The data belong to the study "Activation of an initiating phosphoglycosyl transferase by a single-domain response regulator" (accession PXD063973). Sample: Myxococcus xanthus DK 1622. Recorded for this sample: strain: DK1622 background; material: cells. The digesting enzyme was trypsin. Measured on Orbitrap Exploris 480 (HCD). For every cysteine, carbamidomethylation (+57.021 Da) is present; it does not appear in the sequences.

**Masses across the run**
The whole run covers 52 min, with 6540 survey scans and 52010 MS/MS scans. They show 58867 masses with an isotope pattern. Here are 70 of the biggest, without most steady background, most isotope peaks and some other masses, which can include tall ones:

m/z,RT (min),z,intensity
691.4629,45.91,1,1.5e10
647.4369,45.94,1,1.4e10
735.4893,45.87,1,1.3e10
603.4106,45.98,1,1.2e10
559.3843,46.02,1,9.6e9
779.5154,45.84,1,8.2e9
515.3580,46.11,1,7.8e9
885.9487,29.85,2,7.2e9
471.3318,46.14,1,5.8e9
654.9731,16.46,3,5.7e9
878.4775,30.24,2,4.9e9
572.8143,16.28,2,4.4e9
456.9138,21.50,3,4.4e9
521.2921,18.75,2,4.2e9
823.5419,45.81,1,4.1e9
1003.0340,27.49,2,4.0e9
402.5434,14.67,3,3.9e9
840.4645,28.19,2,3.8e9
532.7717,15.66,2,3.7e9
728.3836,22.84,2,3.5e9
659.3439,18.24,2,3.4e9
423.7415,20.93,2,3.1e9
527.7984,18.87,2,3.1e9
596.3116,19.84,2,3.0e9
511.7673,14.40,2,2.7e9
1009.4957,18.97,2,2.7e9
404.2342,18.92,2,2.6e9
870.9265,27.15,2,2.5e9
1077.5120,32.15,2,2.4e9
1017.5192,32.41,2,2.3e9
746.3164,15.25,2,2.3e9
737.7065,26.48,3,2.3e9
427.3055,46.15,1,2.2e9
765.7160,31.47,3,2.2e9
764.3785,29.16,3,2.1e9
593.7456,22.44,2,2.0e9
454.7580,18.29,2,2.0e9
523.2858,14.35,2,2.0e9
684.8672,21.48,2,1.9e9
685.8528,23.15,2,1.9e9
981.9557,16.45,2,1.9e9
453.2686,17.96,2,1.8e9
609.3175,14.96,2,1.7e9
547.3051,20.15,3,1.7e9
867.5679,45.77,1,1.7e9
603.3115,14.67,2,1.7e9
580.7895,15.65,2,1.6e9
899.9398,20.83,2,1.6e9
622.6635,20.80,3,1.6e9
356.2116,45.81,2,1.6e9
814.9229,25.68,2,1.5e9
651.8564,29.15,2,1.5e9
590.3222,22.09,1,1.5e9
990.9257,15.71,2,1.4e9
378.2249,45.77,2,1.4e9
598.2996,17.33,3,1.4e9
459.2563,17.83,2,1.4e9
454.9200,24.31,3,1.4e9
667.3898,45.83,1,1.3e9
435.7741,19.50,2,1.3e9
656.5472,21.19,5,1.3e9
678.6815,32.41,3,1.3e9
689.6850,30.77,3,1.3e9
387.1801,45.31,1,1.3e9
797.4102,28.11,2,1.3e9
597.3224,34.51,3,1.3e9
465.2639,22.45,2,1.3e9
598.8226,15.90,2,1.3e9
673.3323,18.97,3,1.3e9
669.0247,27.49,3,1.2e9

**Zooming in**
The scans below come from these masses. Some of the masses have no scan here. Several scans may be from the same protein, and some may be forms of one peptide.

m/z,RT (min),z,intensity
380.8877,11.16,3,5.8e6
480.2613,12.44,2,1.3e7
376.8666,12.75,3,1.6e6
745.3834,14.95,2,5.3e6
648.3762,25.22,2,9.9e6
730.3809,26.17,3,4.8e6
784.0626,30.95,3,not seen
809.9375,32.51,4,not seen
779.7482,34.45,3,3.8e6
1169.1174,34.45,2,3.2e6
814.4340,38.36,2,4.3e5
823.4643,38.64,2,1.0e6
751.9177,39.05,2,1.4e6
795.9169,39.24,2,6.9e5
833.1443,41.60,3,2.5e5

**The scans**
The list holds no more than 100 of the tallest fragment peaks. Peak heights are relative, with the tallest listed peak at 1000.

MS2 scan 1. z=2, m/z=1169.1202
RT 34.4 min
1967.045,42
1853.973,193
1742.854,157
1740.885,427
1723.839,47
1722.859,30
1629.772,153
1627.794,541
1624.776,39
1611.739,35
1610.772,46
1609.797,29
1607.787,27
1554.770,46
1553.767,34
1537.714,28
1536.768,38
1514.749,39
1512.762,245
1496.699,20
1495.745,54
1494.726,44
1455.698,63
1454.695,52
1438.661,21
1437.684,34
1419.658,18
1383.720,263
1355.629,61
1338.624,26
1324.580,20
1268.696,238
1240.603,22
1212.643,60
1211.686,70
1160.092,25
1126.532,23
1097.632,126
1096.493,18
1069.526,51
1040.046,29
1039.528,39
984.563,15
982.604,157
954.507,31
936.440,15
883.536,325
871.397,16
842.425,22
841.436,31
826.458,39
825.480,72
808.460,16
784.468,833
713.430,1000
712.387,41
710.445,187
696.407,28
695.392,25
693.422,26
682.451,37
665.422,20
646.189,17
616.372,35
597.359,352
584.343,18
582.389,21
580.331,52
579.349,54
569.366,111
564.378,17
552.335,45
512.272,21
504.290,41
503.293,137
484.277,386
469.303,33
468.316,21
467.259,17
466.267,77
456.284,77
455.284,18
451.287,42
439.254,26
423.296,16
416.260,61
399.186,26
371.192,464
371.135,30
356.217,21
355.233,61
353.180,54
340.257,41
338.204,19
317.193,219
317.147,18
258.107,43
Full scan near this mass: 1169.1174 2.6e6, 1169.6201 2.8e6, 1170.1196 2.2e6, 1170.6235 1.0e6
First choice: IEQLLLDEDGNDVVAPLSVAAR 99%
From: Exodeoxyribonuclease 7 small subunit (xseB, Q1D3G1)
Ion assignments: [(713.430, "y7"), (784.468, "y8"), (1627.794, "y16"), (371.192, "b3"), (1740.885, "y17"), (484.277, "b4"), (597.359, "b5"), (883.536, "y9"), (1383.720, "y14"), (1512.762, "y15"), (1268.696, "y13"), (317.193, "y3"), (1853.973, "y18"), (710.445, "b6"), (982.604, "y10"), (503.293, "y5"), (1097.632, "y11"), (569.366, "a5"), (466.267, "b4-H2O"), (456.284, "a4"), (825.480, "b7"), (1211.686, "y12"), (1455.698, "b13 13C"), (416.260, "y4"), (355.233, "int. QLL"), (1355.629, "b12"), (579.349, "b5-H2O"), (353.180, "b3-H2O"), (1495.745, "y15-NH3"), (580.331, "b5-NH3"), (1454.695, "b13"), (1723.839, "y17-NH3"), (1610.772, "y16-NH3"), (1554.770, "b14 13C"), (258.107, "int. EQ"), (1967.045, "y19"), (340.257, "int. LLL"), (682.451, "a6"), (616.372, "y6"), (1553.767, "b14"), (1437.684, "b13-NH3"), (954.507, "b8"), (1722.859, "y17-H2O"), (1609.797, "y16-H2O"), (696.407, "y7-NH3"), (1607.787, "b15-NH3"), (693.422, "b6-NH3"), (1240.603, "b11"), (468.316, "int. QLLL"), (455.284, "int. LLLD")]

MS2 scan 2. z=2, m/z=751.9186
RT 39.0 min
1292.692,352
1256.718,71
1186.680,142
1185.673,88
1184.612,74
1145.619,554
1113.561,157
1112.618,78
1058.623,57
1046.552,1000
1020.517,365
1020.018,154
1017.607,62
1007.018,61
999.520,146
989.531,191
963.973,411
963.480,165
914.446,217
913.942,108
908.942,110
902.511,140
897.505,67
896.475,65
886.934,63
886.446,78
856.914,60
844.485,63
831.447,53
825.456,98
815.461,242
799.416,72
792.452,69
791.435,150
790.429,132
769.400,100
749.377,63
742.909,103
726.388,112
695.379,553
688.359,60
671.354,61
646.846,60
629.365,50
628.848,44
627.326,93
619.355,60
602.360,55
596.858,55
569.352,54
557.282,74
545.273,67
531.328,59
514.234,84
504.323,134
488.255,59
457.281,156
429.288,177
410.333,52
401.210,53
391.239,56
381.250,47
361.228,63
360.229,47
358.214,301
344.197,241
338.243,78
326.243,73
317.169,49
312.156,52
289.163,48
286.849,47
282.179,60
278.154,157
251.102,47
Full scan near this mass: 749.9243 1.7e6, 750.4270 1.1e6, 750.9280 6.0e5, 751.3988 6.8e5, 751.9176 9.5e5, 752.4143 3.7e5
First choice: LPFVGSSPVDLLMK 99%
From: non-specific serine/threonine protein kinase (pkn9, Q1DEA2)
Ion assignments: [(1046.552, "y10"), (1145.619, "y11"), (695.379, "y13^2+"), (1292.692, "y12"), (358.214, "b3"), (815.461, "y7"), (344.197, "int. PFV"), (989.531, "y9"), (429.288, "a4"), (278.154, "y2"), (457.281, "b4"), (999.520, "b10"), (902.511, "y8"), (504.323, "y4"), (742.909, "p-H2O^2+"), (1112.618, "b11"), (619.355, "y5"), (688.359, "b7"), (646.846, "y12^2+"), (391.239, "y3"), (312.156, "int. PVD")]

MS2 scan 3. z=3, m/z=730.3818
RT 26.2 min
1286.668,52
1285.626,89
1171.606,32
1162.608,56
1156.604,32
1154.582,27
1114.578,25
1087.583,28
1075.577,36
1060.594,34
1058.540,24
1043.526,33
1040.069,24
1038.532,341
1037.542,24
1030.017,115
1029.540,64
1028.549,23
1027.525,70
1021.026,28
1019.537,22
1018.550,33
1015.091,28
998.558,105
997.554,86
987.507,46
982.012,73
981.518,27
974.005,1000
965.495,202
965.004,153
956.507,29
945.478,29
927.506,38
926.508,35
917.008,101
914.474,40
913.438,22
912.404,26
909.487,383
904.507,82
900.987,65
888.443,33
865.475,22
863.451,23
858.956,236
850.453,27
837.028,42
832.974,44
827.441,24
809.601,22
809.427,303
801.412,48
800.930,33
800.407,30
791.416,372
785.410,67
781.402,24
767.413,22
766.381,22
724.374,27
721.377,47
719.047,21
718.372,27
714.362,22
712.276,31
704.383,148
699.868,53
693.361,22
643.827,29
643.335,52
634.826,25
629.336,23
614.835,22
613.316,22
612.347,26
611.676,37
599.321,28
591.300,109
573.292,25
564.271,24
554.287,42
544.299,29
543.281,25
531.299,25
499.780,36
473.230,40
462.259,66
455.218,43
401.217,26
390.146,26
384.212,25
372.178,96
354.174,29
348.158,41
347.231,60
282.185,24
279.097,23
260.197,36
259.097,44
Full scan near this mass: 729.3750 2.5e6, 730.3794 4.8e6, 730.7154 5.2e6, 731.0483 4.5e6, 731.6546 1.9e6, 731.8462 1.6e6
First choice: LEETVGRLESGNLSLEDSLK 99%
From: Exodeoxyribonuclease 7 small subunit (xseB, Q1D3G1)
Ion assignments: [(974.005, "y18^2+"), (909.487, "y17^2+"), (791.416, "y7"), (1038.532, "y19^2+"), (809.427, "y15^2+"), (858.956, "y16^2+"), (965.495, "y18-NH3^2+"), (965.004, "y18-H2O^2+"), (704.383, "y6"), (1030.017, "y19-NH3^2+"), (591.300, "y5"), (372.178, "b3"), (1285.626, "b12"), (904.507, "y8"), (1027.525, "b9"), (785.410, "b7"), (462.259, "y4"), (900.987, "y17-NH3^2+"), (1029.540, "y19-H2O^2+"), (347.231, "y3"), (1162.608, "y11"), (699.868, "b13^2+"), (643.335, "b12^2+"), (455.218, "b4-H2O"), (554.287, "b5-H2O"), (473.230, "b4"), (1075.577, "y10"), (260.197, "y2"), (1018.550, "y9"), (1171.606, "b11"), (800.407, "y15-H2O^2+"), (1154.582, "b11-NH3"), (850.453, "y16-NH3^2+"), (724.374, "p-H2O^3+"), (573.292, "y5-H2O"), (384.212, "b7-H2O^2+"), (1114.578, "b10"), (1058.540, "y10-NH3"), (913.438, "b17-NH3^2+"), (767.413, "b7-H2O")]

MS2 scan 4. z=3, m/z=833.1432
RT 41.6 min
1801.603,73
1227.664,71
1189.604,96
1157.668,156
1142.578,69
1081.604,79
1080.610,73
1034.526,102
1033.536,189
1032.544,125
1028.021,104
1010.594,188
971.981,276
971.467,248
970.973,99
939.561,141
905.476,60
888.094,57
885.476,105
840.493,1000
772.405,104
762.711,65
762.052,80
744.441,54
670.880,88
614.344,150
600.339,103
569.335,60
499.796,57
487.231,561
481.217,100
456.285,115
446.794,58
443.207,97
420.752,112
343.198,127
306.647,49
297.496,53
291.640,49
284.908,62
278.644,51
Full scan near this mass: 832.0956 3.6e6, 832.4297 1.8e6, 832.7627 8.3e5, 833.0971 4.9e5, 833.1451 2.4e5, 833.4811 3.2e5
First choice: LTQLPGKQDVFLFAVPDVAAVLR 90%
From: Oxidoreductase, FAD-binding (MXAN_6357, Q1CYP2)
Ion assignments: [(840.493, "y8"), (1010.594, "y10"), (1157.668, "y11"), (614.344, "b11^2+"), (939.561, "y9"), (343.198, "b3"), (456.285, "b4"), (420.752, "y8^2+"), (670.880, "b12^2+"), (1080.610, "b10"), (1227.664, "b11")]

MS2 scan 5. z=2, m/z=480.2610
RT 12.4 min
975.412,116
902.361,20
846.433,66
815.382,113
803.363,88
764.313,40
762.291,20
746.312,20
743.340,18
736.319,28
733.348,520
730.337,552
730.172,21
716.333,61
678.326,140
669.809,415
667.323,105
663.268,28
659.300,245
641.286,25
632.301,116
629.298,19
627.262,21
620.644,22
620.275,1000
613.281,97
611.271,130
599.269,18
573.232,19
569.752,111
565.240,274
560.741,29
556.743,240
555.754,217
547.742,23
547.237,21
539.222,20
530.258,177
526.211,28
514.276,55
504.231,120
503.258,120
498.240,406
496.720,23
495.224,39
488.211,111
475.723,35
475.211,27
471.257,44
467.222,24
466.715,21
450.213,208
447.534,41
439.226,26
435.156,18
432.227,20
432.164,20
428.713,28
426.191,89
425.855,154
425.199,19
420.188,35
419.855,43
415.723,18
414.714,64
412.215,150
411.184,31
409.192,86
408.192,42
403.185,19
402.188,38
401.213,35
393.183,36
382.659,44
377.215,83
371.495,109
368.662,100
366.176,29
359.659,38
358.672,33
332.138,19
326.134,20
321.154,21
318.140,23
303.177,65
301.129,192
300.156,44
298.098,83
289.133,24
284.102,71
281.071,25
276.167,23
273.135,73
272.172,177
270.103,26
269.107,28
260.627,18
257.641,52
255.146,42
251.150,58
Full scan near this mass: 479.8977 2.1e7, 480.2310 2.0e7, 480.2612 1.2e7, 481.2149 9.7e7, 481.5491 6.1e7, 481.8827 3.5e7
First choice: LLTEAEQR 90%
From: Exodeoxyribonuclease 7 small subunit (xseB, Q1D3G1)
Ion assignments: [(733.348, "y6"), (503.258, "y4"), (632.301, "y5"), (846.433, "y7"), (303.177, "y2"), (414.714, "y7-H2O^2+"), (471.257, "p-H2O^2+")]
Likely interfering peptide: YHMGFSSDHTTR (3+), giving y2 276.167, b2 301.129, y3 377.215, y4 514.276, y5 629.298, y6 716.333, y7 803.363

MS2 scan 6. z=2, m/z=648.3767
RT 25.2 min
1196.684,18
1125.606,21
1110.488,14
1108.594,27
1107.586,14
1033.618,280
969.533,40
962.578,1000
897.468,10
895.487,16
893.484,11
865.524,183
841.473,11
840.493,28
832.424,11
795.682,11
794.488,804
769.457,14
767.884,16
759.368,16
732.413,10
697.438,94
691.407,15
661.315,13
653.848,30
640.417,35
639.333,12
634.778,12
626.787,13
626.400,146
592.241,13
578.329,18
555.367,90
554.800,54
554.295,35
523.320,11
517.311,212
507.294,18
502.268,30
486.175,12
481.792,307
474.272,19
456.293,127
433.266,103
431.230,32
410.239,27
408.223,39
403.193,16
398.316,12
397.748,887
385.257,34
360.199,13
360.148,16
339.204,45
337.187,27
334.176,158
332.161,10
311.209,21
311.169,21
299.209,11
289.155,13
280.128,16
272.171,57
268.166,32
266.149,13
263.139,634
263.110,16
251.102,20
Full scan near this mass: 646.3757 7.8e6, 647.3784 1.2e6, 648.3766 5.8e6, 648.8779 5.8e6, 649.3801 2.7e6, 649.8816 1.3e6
First choice: VYAPAPAAVALPR 99%
From: Oxidoreductase, FAD-binding (MXAN_6357, Q1CYP2)
Ion assignments: [(962.578, "y10"), (397.748, "y8^2+"), (794.488, "y8"), (263.139, "b2"), (481.792, "y10^2+"), (1033.618, "y11"), (517.311, "y11^2+"), (865.524, "y9"), (334.176, "b3"), (626.400, "y6"), (456.293, "y4"), (433.266, "y9^2+"), (697.438, "y7"), (555.367, "y5"), (272.171, "y2"), (339.204, "int. PAAV"), (408.223, "int. PAPAA"), (385.257, "y3"), (431.230, "b4"), (502.268, "b5"), (337.187, "int. APAP"), (410.239, "int. PAAVA"), (311.169, "int. APAA"), (474.272, "a5"), (1196.684, "y12"), (507.294, "int. PAPAAV"), (266.149, "int. PAP"), (523.320, "int. PAAVAL"), (893.484, "b10-H2O"), (332.161, "int. YAP")]

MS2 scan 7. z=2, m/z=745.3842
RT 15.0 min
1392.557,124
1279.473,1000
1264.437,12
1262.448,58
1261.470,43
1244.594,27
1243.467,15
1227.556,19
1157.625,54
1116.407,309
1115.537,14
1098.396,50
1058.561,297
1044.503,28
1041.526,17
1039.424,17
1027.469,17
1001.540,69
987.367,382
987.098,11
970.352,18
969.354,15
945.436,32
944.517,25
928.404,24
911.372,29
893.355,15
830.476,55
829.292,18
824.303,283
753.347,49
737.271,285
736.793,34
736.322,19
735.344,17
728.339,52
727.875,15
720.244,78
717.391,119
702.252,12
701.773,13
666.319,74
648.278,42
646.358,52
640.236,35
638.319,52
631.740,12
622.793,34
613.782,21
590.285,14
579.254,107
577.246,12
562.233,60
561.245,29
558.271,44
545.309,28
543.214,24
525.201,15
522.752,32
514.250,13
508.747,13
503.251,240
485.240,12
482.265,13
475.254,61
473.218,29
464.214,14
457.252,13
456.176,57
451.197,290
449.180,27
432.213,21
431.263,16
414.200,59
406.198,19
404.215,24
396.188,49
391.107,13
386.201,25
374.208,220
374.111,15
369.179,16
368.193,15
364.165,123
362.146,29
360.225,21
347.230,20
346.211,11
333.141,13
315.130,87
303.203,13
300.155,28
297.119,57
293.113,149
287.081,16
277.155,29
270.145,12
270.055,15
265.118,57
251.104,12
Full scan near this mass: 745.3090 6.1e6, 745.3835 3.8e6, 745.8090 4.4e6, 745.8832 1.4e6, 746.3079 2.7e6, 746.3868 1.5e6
First choice: GSSTVGGNIATNAGGVK 99%
From: Oxidoreductase, FAD-binding (MXAN_6357, Q1CYP2)
Ion assignments: [(1058.561, "y12"), (717.391, "y8"), (315.130, "b4-H2O"), (1001.540, "y11"), (414.200, "b5-H2O"), (830.476, "y9"), (1157.625, "y13"), (646.358, "y7"), (545.309, "y6"), (1244.594, "b15"), (944.517, "y10"), (404.215, "a5"), (360.225, "y4"), (432.213, "b5"), (1227.556, "b15-NH3"), (1041.526, "y12-NH3"), (431.263, "y5"), (333.141, "b4"), (303.203, "y3")]
Likely interfering peptide: PIYEYSCQSCGK (2+), giving y3 364.165, b3 374.208, y4 451.197, b4 503.251, y5 579.254, b5 666.319, b6 753.347

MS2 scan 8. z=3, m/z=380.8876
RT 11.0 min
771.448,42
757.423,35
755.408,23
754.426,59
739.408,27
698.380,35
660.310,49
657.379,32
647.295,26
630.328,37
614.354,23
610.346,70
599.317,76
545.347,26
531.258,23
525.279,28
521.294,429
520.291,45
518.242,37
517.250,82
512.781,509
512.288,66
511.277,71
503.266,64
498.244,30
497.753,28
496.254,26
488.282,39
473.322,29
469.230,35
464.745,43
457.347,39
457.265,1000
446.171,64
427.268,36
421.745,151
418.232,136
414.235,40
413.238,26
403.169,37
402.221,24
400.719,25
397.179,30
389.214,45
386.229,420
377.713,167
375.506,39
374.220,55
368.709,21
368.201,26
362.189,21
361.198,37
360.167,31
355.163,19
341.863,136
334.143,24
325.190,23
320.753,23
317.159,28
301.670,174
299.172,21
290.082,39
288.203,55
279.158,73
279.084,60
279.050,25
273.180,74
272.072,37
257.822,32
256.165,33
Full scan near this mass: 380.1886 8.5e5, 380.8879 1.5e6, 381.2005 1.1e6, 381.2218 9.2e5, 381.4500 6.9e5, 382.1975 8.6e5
First choice: VQAAPETLRR 99%
From: Riboflavin synthase (ribE, Q1D348)
Ion assignments: [(457.265, "y8^2+"), (512.781, "y9-NH3^2+"), (521.294, "y9^2+"), (386.229, "y6^2+"), (377.713, "y6-NH3^2+"), (421.745, "y7^2+"), (273.180, "y4^2+"), (512.288, "y9-H2O^2+"), (754.426, "y6-NH3"), (771.448, "y6"), (413.238, "y7-NH3^2+"), (545.347, "y4"), (299.172, "b3")]

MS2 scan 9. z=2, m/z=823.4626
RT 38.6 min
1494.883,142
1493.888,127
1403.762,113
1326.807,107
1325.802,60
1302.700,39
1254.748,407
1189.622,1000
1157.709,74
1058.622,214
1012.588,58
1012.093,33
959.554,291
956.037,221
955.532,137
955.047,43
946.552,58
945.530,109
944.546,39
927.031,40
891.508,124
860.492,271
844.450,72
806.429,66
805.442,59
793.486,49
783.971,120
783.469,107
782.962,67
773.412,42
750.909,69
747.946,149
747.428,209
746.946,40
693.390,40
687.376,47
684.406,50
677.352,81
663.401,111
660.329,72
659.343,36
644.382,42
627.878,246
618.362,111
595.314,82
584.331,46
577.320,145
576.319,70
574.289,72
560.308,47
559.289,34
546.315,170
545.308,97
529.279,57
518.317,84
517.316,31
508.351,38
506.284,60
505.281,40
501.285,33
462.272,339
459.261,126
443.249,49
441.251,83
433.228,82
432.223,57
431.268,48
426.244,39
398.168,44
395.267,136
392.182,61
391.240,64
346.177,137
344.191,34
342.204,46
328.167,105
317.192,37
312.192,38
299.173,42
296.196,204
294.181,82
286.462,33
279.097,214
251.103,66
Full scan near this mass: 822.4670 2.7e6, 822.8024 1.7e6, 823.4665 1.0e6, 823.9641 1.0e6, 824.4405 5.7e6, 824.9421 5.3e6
First choice: YDIPVVVIEGVPAFK 99%
From: Uncharacterized protein (MXAN_3212, Q1D7G0)
Ion assignments: [(1254.748, "y12"), (462.272, "y4"), (959.554, "y9"), (860.492, "y8"), (627.878, "y12^2+"), (1058.622, "y10"), (279.097, "b2"), (296.196, "int. PVV"), (395.267, "int. PVVV"), (618.362, "y6"), (294.181, "y2"), (1157.709, "y11"), (251.103, "a2"), (392.182, "b3"), (687.376, "b6"), (342.204, "int. VIE"), (508.351, "int. PVVVI")]
Likely interfering peptide: FPTLPFTAEVIDAAR (2+), giving y3 317.192, b3 346.177, y4 432.223, b4 459.261, y5 545.308, y7 773.412, y8 844.450, y11 1189.622, y12 1302.700, y13 1403.762

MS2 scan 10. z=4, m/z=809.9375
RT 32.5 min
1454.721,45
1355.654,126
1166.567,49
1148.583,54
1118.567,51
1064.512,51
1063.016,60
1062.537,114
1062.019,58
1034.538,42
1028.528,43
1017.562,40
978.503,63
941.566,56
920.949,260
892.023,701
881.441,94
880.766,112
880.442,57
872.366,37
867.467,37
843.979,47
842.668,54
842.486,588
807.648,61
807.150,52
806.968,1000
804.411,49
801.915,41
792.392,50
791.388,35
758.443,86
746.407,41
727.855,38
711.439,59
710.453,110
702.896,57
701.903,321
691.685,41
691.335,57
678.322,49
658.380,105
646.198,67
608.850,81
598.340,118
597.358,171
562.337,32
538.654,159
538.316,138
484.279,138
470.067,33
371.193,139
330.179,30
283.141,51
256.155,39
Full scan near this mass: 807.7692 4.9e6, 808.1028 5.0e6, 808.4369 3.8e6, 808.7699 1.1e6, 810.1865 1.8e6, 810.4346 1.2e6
Against scan 1, the neutral mass is about 899.50 Da heavier. Recurring here: that scan's b3, b4, b5, b6, b12 and b13.
First choice: IEQLLLDEDGNDVVAPLSVAARPAAPAPAAPR 90%
From: Exodeoxyribonuclease 7 small subunit (xseB, Q1D3G1)
Ion assignments: [(806.968, "y17^2+"), (892.023, "y19^2+"), (842.486, "y18^2+"), (701.903, "y15^2+"), (597.358, "b5"), (538.654, "y17^3+ 13C"), (371.193, "b3"), (538.316, "y17^3+"), (484.279, "b4"), (1355.654, "b12"), (710.453, "b6"), (658.380, "y14^2+"), (758.443, "y16^2+"), (608.850, "y13^2+"), (941.566, "y20^2+"), (1454.721, "b13"), (256.155, "y5^2+")]

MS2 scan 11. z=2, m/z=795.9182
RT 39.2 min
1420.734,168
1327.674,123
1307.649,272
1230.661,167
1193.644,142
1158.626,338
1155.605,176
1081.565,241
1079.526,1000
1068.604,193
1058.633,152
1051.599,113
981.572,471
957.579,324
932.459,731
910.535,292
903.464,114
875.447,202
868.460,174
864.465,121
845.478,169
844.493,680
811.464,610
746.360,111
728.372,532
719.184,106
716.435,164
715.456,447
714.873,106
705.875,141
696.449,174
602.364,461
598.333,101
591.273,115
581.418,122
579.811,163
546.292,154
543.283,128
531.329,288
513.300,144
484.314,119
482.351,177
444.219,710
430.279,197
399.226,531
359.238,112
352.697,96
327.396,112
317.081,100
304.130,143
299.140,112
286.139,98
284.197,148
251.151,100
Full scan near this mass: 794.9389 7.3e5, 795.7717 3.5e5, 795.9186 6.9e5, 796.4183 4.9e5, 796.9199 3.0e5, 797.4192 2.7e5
First choice: GIIDIFGFGQVPDGR 99%
From: non-specific serine/threonine protein kinase (pkn9, Q1DEA2)
Ion assignments: [(1079.526, "y10"), (932.459, "y9"), (444.219, "y4"), (728.372, "y7"), (399.226, "b4"), (1307.649, "y12"), (875.447, "y8"), (1420.734, "y13"), (284.197, "b3"), (543.283, "y5")]
Likely interfering peptide: RVLIVDDVASSGDTLELATALAR (3+), giving y3 359.238, y4 430.279, y5 531.329, b5 581.418, y6 602.364, b7 811.464, y8 844.493, b8 910.535, y9 957.579, b9 981.572, b10 1068.604

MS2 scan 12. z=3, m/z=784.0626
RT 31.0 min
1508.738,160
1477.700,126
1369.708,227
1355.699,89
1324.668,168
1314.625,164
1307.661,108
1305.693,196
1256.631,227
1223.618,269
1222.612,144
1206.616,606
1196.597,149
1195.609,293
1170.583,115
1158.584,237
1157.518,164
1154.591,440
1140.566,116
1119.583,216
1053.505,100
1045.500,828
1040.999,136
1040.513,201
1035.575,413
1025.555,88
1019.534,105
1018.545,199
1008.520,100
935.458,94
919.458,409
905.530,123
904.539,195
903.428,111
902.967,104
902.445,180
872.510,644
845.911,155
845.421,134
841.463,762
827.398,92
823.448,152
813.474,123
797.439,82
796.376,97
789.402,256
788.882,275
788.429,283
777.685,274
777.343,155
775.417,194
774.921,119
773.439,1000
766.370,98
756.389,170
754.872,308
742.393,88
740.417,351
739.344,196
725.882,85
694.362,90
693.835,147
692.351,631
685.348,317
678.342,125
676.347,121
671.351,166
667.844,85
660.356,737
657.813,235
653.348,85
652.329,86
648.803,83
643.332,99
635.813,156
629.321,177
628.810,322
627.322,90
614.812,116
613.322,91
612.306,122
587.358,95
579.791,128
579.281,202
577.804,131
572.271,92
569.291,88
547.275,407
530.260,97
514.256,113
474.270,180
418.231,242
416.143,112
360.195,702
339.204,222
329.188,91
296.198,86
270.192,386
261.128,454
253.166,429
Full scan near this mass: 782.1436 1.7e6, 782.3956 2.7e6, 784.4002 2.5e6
First choice: LRPPFETPSECYVLLEAEAK picked at isotope +1 99%
From: Oxidoreductase, FAD-binding (MXAN_6357, Q1CYP2)
Ion assignments: [(773.439, "y7"), (841.463, "b7"), (660.356, "y6"), (872.510, "y8"), (1154.591, "b10"), (253.166, "b2-NH3"), (1035.575, "y9"), (547.275, "y5"), (270.192, "b2"), (740.417, "b6"), (754.872, "y13^2+"), (1195.609, "y10"), (788.882, "b13^2+"), (418.231, "y4"), (657.813, "b11^2+"), (1040.513, "y18^2+"), (1018.545, "y9-NH3"), (739.344, "b12^2+"), (1324.668, "y11"), (1314.625, "b11"), (1508.738, "y13"), (823.448, "b7-H2O"), (845.421, "b14^2+"), (577.804, "b10^2+"), (1477.700, "b12"), (1008.520, "b9-NH3"), (643.332, "y6-NH3"), (796.376, "y14-H2O^2+"), (572.271, "int. PPFET"), (329.188, "y3-H2O"), (1025.555, "b9"), (569.291, "b10-NH3^2+"), (648.803, "b11-H2O^2+")]

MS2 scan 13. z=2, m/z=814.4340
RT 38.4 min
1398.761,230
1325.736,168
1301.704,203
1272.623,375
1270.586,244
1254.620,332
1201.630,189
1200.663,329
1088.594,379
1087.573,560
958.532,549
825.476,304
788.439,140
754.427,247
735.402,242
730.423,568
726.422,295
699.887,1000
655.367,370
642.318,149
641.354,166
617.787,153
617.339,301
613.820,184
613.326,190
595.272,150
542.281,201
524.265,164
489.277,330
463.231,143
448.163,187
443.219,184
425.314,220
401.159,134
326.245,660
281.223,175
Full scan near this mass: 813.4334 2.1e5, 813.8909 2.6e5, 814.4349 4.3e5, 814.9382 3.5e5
First choice: ASAPTLEDILQSINR 99%
From: non-specific serine/threonine protein kinase (pkn9, Q1DEA2)
Ion assignments: [(699.887, "y12^2+"), (730.423, "y6"), (1087.573, "y9"), (958.532, "y8"), (489.277, "y4"), (1200.663, "y10"), (617.339, "y5"), (735.402, "y13^2+"), (1398.761, "y12"), (1301.704, "y11")]

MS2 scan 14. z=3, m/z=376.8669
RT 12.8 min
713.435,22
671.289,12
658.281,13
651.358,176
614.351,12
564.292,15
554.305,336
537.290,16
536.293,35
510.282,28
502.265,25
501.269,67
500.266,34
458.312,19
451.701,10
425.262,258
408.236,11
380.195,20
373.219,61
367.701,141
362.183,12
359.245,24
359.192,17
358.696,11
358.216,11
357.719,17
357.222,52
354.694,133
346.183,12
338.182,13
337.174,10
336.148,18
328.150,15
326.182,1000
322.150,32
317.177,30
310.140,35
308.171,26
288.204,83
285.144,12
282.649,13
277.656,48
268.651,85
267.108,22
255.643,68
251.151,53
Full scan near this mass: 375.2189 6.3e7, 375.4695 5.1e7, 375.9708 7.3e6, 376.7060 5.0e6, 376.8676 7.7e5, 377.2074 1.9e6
First choice: none found

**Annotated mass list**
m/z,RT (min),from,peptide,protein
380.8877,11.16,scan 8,VQAAPETLRR,ribE
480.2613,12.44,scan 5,LLTEAEQR,xseB
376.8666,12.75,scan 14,unknown,-
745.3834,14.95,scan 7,GSSTVGGNIATNAGGVK,"Oxidoreductase, FAD-binding (Q1CYP2)"
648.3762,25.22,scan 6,VYAPAPAAVALPR,"Oxidoreductase, FAD-binding (Q1CYP2)"
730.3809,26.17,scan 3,LEETVGRLESGNLSLEDSLK,xseB
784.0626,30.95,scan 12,LRPPFETPSECYVLLEAEAK picked at isotope +1,"Oxidoreductase, FAD-binding (Q1CYP2)"
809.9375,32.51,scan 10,IEQLLLDEDGNDVVAPLSVAARPAAPAPAAPR,xseB
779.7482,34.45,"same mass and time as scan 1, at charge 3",IEQLLLDEDGNDVVAPLSVAAR,xseB
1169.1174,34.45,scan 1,IEQLLLDEDGNDVVAPLSVAAR,xseB
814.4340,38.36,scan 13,ASAPTLEDILQSINR,pkn9
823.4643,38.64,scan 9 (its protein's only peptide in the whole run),YDIPVVVIEGVPAFK,Uncharacterized protein (Q1D7G0) (rests on one peptide)
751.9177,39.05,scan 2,LPFVGSSPVDLLMK,pkn9
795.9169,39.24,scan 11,GIIDIFGFGQVPDGR,pkn9
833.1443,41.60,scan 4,LTQLPGKQDVFLFAVPDVAAVLR,"Oxidoreductase, FAD-binding (Q1CYP2)"

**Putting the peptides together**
- Scans 1, 3, 5 and 10: 4 peptides of Exodeoxyribonuclease 7 small subunit (xseB, Q1D3G1). These scans cover residues 31-50 and 65-104 of its 118 residues.
- Scans 2, 11 and 13: 3 peptides of non-specific serine/threonine protein kinase (pkn9, Q1DEA2). These scans cover residues 127-141, 274-287 and 518-532 of its 589 residues.
- Scans 4, 6, 7 and 12: 4 peptides of Oxidoreductase, FAD-binding (MXAN_6357, Q1CYP2). These scans cover residues 40-52, 141-157, 217-239 and 272-291 of its 468 residues.